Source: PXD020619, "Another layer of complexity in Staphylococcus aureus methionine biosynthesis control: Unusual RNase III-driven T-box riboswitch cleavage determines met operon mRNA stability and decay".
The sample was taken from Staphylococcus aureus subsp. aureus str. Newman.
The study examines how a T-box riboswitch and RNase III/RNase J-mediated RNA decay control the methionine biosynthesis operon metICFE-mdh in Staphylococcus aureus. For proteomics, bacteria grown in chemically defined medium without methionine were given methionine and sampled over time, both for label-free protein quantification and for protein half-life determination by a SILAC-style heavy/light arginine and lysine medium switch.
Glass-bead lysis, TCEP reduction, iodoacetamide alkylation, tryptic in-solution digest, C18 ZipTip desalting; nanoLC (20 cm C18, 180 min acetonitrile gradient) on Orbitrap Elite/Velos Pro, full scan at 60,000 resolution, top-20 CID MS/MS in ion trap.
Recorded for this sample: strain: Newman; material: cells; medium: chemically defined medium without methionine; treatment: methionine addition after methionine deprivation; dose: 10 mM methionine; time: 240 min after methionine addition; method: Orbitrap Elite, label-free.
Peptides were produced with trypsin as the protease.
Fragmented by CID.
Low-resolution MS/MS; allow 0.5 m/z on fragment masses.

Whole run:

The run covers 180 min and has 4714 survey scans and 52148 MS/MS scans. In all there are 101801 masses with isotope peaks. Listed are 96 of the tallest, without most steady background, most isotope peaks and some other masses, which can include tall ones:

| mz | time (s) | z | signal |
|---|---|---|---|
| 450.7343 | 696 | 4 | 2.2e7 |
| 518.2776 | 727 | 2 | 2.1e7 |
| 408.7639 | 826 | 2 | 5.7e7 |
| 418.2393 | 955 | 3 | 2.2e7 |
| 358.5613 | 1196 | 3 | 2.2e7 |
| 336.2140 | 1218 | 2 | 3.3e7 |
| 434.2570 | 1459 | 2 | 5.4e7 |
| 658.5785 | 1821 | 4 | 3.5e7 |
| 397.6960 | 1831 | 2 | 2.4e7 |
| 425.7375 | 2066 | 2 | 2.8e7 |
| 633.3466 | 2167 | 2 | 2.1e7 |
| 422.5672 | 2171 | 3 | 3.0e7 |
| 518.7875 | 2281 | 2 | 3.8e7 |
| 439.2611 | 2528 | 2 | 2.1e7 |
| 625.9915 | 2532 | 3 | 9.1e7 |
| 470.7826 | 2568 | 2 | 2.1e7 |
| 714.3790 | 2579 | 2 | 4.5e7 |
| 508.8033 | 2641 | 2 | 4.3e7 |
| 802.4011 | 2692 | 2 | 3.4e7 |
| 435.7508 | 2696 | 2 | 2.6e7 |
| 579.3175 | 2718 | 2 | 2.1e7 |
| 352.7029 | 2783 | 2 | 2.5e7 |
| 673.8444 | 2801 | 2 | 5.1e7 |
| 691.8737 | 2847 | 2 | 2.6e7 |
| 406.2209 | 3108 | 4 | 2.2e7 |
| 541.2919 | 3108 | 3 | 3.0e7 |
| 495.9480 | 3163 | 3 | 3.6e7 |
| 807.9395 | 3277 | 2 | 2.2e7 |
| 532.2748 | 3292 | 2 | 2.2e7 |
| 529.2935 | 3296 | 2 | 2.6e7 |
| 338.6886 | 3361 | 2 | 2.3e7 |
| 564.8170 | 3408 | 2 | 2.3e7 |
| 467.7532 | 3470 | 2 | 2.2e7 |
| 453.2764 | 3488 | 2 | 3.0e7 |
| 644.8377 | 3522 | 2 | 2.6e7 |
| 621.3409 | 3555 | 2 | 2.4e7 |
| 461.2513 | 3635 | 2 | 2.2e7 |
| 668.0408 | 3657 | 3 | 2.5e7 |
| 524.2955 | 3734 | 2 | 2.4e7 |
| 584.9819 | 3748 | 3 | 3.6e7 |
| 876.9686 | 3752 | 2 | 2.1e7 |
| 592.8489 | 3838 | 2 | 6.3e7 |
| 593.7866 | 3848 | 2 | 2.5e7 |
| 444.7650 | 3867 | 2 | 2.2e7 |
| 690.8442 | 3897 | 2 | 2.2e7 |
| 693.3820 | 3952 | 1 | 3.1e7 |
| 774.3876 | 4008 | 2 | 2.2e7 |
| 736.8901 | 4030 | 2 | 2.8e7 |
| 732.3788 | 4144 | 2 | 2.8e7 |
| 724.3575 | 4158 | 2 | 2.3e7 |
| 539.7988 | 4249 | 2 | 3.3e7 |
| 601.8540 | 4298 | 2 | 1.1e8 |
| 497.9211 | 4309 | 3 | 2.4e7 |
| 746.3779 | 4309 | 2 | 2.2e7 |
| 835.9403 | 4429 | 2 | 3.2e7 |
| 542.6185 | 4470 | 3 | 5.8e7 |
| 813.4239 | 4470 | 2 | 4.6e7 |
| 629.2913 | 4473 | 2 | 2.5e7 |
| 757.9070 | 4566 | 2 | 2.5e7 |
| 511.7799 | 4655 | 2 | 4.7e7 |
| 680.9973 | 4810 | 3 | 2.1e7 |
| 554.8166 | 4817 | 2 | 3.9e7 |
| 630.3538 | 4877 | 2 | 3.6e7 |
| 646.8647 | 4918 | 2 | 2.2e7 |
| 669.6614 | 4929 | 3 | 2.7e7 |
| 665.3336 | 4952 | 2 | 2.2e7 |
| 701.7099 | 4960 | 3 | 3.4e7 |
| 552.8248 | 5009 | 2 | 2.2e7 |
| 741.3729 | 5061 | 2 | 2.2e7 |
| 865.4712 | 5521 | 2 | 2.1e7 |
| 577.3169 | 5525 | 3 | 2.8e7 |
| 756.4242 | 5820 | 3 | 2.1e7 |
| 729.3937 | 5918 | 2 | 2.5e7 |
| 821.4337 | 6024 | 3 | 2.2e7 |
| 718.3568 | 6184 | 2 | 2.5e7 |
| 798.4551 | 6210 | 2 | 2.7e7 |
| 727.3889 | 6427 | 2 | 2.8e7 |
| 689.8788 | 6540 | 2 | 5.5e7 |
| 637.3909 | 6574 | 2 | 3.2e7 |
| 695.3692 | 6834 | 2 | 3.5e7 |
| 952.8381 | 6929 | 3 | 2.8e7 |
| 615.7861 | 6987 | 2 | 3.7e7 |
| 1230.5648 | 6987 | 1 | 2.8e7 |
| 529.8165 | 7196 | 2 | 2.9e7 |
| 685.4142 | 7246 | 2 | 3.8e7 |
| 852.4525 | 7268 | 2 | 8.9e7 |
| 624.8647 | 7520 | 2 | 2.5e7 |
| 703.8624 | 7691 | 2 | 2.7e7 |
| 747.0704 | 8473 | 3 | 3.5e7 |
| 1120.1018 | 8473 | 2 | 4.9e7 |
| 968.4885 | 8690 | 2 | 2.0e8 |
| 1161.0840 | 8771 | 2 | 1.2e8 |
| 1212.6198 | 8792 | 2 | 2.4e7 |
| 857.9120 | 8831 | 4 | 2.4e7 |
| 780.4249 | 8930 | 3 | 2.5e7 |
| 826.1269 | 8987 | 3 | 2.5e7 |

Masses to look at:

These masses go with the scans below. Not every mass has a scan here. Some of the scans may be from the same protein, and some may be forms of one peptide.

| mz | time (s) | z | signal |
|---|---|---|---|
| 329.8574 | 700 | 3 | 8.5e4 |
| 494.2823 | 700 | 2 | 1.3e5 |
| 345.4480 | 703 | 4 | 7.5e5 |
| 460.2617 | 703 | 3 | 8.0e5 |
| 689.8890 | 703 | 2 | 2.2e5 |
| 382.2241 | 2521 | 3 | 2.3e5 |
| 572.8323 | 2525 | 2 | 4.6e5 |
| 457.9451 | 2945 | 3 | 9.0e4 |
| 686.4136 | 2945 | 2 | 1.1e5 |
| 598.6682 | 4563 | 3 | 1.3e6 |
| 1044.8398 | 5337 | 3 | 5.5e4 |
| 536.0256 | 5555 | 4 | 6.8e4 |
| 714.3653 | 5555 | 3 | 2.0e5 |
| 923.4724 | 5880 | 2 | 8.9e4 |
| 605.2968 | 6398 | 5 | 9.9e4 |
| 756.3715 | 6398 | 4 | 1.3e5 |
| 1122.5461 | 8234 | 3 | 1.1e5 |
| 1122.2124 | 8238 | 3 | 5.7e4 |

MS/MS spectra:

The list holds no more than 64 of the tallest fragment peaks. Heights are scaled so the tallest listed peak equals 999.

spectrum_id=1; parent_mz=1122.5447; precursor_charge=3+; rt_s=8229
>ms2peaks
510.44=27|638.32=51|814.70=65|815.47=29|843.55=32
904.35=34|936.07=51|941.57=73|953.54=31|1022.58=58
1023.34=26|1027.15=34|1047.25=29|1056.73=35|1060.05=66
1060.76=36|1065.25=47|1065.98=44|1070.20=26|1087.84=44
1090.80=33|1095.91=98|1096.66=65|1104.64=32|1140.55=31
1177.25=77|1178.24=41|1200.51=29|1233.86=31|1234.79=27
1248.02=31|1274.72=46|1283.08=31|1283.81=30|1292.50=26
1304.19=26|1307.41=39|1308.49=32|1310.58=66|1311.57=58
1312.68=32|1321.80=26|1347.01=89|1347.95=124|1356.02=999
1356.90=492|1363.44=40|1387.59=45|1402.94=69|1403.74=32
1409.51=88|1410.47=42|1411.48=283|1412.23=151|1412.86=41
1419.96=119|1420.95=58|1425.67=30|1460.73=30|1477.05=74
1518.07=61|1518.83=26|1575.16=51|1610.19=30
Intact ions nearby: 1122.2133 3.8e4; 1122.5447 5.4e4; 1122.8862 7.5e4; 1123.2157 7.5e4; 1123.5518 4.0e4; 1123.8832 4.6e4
Peaks accounted for: y23++ 1356.02, y24-NH3++ 1411.48, y24++ 1419.96, y19++ 1095.91, b23++ or y23-H2O++ 1347.01, y13 1409.51, y20++ 1177.25, y12 1310.58, y12 13C 1311.57, b6-NH3 638.32, y13 13C 1410.47, b18++ 1056.73, y18++ 1027.15, y8 843.55, y10 1140.55, y17++ 953.54, b25++ 1460.73
Rank 1: GIENIQPFLYHFYDMSVGIC[+57.0215]HNGNLINAK via the M+1 peak (60%); or GIEN[+0.9840]IQPFLYHFYDMSVGIC[+57.0215]HNGNLINAK (10%); or GIENIQPFLYHFYDMSVGIC[+57.0215]HN[+0.9840]GNLINAK (10%); or GIENIQPFLYHFYDMSVGIC[+57.0215]HNGNLIN[+0.9840]AK (10%); or something else (10%)
From: Amidophosphoribosyltransferase (purF, P65831)

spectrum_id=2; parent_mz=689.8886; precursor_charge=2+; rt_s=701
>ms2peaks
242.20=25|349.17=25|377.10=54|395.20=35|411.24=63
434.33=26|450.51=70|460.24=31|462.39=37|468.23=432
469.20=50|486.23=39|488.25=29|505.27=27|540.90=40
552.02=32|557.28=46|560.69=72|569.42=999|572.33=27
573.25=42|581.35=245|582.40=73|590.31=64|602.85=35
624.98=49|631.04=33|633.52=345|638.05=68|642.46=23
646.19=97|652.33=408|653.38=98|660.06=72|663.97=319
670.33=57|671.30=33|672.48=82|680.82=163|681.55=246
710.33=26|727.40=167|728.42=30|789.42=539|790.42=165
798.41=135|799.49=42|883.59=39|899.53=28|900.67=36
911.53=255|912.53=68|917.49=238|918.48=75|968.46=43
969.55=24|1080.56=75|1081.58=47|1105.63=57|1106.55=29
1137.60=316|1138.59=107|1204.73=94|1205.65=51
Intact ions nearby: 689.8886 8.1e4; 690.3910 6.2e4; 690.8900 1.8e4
Peaks accounted for: y10++ 569.42, y7 789.42, y4 468.23, y6 652.33, y11++ 633.52, y10 1137.60, b8 911.53, y5 581.35, y8 917.49, b6 727.40, y7 13C 790.42, p-H2O++ 680.82, b7 798.41, y10 13C 1138.59, y6 13C 653.38, b11 1204.73, y9 1080.56, y8 13C 918.48, y5 13C 582.40, b8 13C 912.53, b5 590.31, y3 411.24, b10 1105.63, b11 13C 1205.65, y4 13C 469.20, y9 13C 1081.58, b9 968.46, b5-NH3 573.25, b7 13C 799.49, y9++ 540.90, b4 462.39, y7++ 395.20, b6 13C 728.42, b10 13C 1106.55, y8-H2O 899.53, b5-H2O 572.33, a4 434.33, b6-NH3 710.33, b2 242.20, b9 13C 969.55
Rank 1: LKGYQHAIGHVR (99%)
From: Amidophosphoribosyltransferase (purF, P65831)

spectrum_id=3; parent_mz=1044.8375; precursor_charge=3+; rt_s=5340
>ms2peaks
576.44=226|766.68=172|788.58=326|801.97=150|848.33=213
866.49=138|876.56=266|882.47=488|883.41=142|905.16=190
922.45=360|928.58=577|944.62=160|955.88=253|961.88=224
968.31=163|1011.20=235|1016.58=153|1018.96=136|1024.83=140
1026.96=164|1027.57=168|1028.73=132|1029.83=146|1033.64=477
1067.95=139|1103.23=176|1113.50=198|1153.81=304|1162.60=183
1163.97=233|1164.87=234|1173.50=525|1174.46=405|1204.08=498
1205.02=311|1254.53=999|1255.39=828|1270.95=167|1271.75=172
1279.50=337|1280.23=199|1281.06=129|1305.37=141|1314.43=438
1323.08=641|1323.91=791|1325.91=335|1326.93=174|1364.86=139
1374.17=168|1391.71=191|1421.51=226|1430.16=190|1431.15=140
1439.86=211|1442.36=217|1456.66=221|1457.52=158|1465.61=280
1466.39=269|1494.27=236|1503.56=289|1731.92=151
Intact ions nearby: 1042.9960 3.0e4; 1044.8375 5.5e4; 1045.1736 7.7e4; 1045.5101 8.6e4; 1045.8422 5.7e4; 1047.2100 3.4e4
Peaks accounted for: y23++ 1254.53, y24++ or b23++ 1323.08, b20++ 1173.50, y22++ 1204.08, y24+++ or b23+++ 882.47, b22++ 1279.50, y12 1325.91, y8 788.58, b26++ 1465.61, y6 576.44, b15++ 848.33, b10 1113.50, b25++ 1430.16, y11 1162.60, y12 13C 1326.93, b12 1271.75, b14++ 766.68, y9 944.62
Rank 1: SYTHHTTTAISAMEYIYFARPDSTIAGK (99%)
From: Amidophosphoribosyltransferase (purF, P65831)

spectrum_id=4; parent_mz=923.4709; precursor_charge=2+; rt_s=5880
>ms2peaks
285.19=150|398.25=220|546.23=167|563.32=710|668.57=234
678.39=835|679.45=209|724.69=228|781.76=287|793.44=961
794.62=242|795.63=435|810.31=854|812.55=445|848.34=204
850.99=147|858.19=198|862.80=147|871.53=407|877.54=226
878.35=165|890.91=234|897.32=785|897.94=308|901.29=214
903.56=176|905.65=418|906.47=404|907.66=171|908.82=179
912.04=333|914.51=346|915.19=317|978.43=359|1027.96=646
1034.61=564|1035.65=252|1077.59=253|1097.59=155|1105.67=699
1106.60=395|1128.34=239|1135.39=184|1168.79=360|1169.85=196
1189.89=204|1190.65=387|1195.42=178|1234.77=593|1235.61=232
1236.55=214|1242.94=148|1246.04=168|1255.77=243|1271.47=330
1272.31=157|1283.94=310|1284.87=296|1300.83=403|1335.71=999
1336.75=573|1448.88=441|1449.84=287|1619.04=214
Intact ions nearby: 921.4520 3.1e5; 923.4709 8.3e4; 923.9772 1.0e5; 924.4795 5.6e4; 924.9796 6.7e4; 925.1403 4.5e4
Peaks accounted for: y11 1335.71, y6 793.44, y14++ 810.31, y5 678.39, y4 563.32, y9 1105.67, y10 1234.77, y11 13C 1336.75, y8 1034.61, b8 812.55, y12 1448.88, y9 13C 1106.60, b11 1168.79, p-H2O++ 914.51, b12 1283.94, b12 13C 1284.87, y13++ 781.76, y12 13C 1449.84, y8 13C 1035.65, a12 1255.77, y6 13C 794.62, y11++ 668.57, y10 13C 1235.61, b4 398.25, y14 1619.04, y5 13C 679.45, b11 13C 1169.85, y7-H2O 903.56, b3 285.19
Rank 1: [+57.0215]-GLGLLTEAIKDDQMER (70%); or something else (30%)
From: a variant or close relative of Amidophosphoribosyltransferase (purF, P65831), if the peptide is right

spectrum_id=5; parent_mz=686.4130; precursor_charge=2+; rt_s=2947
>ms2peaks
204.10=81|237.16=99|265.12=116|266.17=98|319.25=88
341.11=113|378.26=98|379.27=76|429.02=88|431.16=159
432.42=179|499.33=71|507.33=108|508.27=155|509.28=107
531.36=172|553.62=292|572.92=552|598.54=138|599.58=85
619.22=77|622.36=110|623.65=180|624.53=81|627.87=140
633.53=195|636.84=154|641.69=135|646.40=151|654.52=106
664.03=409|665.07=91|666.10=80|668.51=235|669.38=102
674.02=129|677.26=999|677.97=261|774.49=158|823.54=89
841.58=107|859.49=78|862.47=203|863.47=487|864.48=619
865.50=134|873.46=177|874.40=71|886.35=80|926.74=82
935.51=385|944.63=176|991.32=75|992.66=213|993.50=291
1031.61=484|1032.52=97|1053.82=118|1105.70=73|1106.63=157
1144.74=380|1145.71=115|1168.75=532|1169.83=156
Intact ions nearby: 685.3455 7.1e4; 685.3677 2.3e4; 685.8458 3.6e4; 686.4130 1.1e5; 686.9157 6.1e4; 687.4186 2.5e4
Peaks accounted for: p-H2O++ 677.26, y11++ 572.92, b11 1168.75, y10 1031.61, y11 1144.74, y8 873.46, y9 944.63, y5 531.36, y7 774.49, b11 13C 1169.83, y6 646.40, b6 598.54, b10 1053.82, y11 13C 1145.71, b8 841.58, y10 13C 1032.52, b8-H2O 823.54, y3 319.25, y2 204.10, y8 13C 874.40, b5 499.33
Rank 1: VKLSAVKDIVDGK (99%)
From: Amidophosphoribosyltransferase (purF, P65831)

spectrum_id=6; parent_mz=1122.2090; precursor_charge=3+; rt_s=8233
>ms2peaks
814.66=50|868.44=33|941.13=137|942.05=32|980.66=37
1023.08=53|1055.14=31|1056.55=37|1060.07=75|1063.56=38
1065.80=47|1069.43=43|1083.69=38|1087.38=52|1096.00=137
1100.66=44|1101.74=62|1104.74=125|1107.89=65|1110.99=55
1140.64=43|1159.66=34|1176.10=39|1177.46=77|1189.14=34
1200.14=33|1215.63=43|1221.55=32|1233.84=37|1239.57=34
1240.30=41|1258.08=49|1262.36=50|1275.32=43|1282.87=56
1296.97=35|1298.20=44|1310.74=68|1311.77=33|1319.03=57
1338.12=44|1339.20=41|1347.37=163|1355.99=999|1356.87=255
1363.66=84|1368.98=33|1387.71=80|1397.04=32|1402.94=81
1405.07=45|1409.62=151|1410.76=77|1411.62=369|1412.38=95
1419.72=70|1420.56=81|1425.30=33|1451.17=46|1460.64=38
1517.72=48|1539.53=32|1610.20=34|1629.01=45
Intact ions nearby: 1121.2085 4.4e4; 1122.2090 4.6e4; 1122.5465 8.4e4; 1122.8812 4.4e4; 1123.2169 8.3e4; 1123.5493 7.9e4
Peaks accounted for: y23++ 1355.99, y13 1409.62, y24-H2O+++ or y24-NH3+++ 941.13, y19++ 1096.00, y13 13C 1410.76, y24++ 1419.72, y12 1310.74, y10 1140.64, y21++ 1233.84, y9 980.66, b18++ 1056.55, y12 13C 1311.77
Rank 1: GIENIQPFLYHFYDMSVGIC[+57.0215]HNGNLINAK (99%)
From: Amidophosphoribosyltransferase (purF, P65831)

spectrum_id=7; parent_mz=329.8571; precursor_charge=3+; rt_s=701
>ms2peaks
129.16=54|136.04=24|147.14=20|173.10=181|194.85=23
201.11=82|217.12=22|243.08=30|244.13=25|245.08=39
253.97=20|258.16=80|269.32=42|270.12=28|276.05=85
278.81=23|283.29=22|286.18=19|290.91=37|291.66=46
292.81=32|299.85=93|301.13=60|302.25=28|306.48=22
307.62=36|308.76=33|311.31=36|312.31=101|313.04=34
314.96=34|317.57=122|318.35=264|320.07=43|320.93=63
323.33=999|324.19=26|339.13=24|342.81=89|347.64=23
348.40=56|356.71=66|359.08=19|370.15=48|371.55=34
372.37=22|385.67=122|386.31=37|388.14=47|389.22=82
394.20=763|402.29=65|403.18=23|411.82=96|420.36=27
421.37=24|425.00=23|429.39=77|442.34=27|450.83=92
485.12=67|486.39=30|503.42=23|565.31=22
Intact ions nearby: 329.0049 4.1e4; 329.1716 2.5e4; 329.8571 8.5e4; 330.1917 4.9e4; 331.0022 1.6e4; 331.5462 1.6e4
Peaks accounted for: y6++ 394.20, a2 173.10, y7++ 450.83, y2 276.05, b2 201.11, y3 389.22, y2-H2O 258.16, y1 147.14
Rank 1: SLRQNLEK (99%)
From: Amidophosphoribosyltransferase (purF, P65831)

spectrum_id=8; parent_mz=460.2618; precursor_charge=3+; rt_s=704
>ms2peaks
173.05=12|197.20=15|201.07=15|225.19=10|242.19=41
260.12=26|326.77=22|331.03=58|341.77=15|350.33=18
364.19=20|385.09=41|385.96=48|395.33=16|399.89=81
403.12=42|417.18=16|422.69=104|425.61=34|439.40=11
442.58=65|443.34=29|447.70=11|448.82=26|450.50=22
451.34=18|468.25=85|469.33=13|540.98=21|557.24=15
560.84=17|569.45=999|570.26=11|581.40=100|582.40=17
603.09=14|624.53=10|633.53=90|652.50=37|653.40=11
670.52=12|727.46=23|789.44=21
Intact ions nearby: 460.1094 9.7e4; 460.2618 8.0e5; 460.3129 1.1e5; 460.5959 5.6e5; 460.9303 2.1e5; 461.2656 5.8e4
Same neutral mass as scan 2, at another charge and at about the same time. The peaks in common include that scan's b6, y4, y5, y6, y7, y9++, y10++ and y11++.
Peaks accounted for: y10++ 569.45, y11+++ 422.69, y5 581.40, y11++ 633.53, y4 468.25, b7++ 399.89, b2 242.19, y6 652.50, b6 727.46, y6++ 326.77, y7 789.44, y9++ 540.98, y5 13C 582.40, y4 13C 469.33, y6 13C 653.40
Rank 1: LKGYQHAIGHVR (99%)
From: Amidophosphoribosyltransferase (purF, P65831)

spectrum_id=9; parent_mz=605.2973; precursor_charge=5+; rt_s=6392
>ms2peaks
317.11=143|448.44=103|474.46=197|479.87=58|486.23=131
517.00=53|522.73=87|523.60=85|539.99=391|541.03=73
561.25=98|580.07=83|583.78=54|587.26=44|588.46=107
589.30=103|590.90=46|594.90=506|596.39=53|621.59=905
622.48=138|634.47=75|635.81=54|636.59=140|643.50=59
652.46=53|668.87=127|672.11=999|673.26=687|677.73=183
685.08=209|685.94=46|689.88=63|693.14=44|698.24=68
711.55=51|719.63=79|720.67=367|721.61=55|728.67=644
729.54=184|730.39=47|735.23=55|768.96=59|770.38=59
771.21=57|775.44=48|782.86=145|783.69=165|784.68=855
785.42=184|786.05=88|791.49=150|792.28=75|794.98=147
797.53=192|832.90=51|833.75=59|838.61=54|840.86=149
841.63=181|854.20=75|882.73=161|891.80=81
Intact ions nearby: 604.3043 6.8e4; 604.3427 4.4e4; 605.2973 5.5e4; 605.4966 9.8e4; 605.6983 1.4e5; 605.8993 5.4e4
Peaks accounted for: y11++ 672.11, y10++ 621.59, b14++ 784.68, y12++ 728.67, y9++ 539.99, b13++ 720.67, b12++ 685.08, y8++ 474.46, b15++ 840.86, b3 317.11, b16++ 891.80, b6 634.47
Rank 1: C[+57.0215]GVFGIWNHPEAAQLTYMGLHSLQHR (90%)
From: Amidophosphoribosyltransferase (purF, P65831)

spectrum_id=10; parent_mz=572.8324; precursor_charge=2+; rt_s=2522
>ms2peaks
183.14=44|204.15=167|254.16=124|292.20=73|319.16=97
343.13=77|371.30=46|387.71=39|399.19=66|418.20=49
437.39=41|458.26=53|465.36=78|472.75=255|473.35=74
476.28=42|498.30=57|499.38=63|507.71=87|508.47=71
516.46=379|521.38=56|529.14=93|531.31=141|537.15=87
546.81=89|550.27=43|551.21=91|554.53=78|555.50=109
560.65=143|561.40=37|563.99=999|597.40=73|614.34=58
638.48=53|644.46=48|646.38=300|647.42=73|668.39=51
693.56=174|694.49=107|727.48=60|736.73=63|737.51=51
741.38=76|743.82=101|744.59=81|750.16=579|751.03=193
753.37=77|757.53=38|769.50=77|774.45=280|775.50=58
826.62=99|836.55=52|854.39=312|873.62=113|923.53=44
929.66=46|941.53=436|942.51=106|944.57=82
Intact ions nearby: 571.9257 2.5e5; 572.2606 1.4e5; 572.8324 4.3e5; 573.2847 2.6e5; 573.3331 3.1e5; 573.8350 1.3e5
Compared with scan 5, the neutral mass is about 227.16 Da lighter. The peaks in common include scan 5's y2, y3, y5, y6, y7, y8 and y9. Shifted by that mass: that scan's b6 to 371.30 (b4 here), b8 to 614.34 (b6 here), b10 to 826.62 (b8 here), b11 to 941.53 (b9 here).
Peaks accounted for: p-H2O++ 563.99, b9 941.53, y10++ 516.46, y6 646.38, y7 774.45, y9++ 472.75, y2 204.15, y5 531.31, b3-H2O 254.16, y8 873.62, b9 13C 942.51, b8 826.62, y3 319.16, y9 944.57, y6 13C 647.42, b6-NH3 597.40, b5 499.38, b7 727.48, y7 13C 775.50, b6 614.34, y4 418.20, b4 371.30, b2-H2O 183.14, b9-H2O 923.53, y8++ 437.39, y7++ 387.71
Rank 1: LSAVKDIVDGK (99%)
From: Amidophosphoribosyltransferase (purF, P65831)

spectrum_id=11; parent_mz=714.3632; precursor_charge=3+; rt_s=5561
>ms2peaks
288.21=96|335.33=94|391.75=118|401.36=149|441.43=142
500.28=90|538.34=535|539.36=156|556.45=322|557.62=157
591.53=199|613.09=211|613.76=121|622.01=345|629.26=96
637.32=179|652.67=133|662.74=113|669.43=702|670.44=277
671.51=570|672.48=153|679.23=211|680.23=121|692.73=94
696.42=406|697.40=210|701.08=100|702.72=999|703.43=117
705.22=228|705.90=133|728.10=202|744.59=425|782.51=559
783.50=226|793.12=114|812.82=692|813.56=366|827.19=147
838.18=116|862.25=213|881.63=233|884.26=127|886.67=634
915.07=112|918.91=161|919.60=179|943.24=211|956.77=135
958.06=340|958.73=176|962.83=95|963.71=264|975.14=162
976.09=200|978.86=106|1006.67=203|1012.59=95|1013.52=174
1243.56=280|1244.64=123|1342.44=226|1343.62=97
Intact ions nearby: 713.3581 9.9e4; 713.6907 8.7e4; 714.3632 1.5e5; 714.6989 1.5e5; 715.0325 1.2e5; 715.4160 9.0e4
Peaks accounted for: y5 669.43, y14++ 812.82, y15++ 886.67, b13-H2O++ 671.51, y6 782.51, y4 538.34, y13++ 744.59, b12-H2O++ 622.01, y9++ 556.45, y5 13C 670.44, y7 881.63, y6 13C 783.50, y16++ 943.24, b14-H2O++ 728.10, y15+++ 591.53, b6-NH3 637.32, b18-H2O++ 975.14, y4 13C 539.36, y3 401.36, y7++ 441.43, y10++ 613.76, y6++ 391.75, y17++ 978.86, y12++ 701.08, y16+++ 629.26, y2 288.21, y5++ 335.33, b5-NH3 500.28
Rank 1: QGAIFHSSSDTEVIMHLIR (99%)
From: Amidophosphoribosyltransferase (purF, P65831)

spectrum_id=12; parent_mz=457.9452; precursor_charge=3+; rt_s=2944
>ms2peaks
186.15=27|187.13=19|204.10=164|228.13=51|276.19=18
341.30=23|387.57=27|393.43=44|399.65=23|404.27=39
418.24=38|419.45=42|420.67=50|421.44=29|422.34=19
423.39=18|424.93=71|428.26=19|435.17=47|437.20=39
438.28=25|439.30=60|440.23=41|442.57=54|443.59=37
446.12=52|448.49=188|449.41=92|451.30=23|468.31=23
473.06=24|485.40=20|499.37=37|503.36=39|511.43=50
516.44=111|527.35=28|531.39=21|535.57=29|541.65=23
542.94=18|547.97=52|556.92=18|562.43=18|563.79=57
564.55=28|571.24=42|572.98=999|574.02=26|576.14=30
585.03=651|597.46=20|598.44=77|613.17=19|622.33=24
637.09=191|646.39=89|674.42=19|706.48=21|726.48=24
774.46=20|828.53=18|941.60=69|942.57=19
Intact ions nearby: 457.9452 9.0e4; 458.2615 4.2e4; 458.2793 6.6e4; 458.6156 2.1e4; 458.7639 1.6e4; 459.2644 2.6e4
Same neutral mass as scan 5, in a different charge state and at about the same time. Recurring here: that scan's b5, b6, y2, y5, y6, y7 and y11++.
Peaks accounted for: y11++ 572.98, b11++ 585.03, y12++ 637.09, y2 204.10, y10++ 516.44, y6 646.39, b6 598.44, b2 228.13, y4 418.24, b5 499.37, b10++ 527.35, y2-H2O 186.15, b7 726.48, b3 341.30, y5 531.39, y7 774.46
Rank 1: VKLSAVKDIVDGK (99%)
From: Amidophosphoribosyltransferase (purF, P65831)

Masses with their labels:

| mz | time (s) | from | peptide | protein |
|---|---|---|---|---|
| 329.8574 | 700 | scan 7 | SLRQNLEK | purF |
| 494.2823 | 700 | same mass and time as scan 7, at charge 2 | SLRQNLEK | purF |
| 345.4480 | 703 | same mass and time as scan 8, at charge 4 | LKGYQHAIGHVR | purF |
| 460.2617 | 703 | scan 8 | LKGYQHAIGHVR | purF |
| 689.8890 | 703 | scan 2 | LKGYQHAIGHVR | purF |
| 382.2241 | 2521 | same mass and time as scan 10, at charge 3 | LSAVKDIVDGK | purF |
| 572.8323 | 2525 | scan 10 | LSAVKDIVDGK | purF |
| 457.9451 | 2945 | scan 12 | VKLSAVKDIVDGK | purF |
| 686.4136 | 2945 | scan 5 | VKLSAVKDIVDGK | purF |
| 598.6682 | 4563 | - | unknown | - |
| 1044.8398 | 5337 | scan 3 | SYTHHTTTAISAMEYIYFARPDSTIAGK | purF |
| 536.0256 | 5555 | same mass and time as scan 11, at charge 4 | QGAIFHSSSDTEVIMHLIR | purF |
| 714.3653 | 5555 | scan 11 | QGAIFHSSSDTEVIMHLIR | purF |
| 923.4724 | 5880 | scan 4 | [+57.0215]-GLGLLTEAIKDDQMER (uncertain) | a variant or close relative of purF, if the peptide is right |
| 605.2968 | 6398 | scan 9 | C[+57.0215]GVFGIWNHPEAAQLTYMGLHSLQHR | purF |
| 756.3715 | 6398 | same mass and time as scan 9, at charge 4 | C[+57.0215]GVFGIWNHPEAAQLTYMGLHSLQHR | purF |
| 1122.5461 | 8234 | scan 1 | GIENIQPFLYHFYDMSVGIC[+57.0215]HNGNLINAK via the M+1 peak (uncertain) | purF |
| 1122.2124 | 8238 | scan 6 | GIENIQPFLYHFYDMSVGIC[+57.0215]HNGNLINAK | purF |

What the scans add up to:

- Scans 1, 2, 3, 5, 6, 7, 8, 9, 10, 11 and 12: 8 peptides of Amidophosphoribosyltransferase (purF, P65831). These scans cover residues 11-36, 72-83, 91-146, 237-264 and 338-350 of its 494 residues. Scan 4 may belong here too.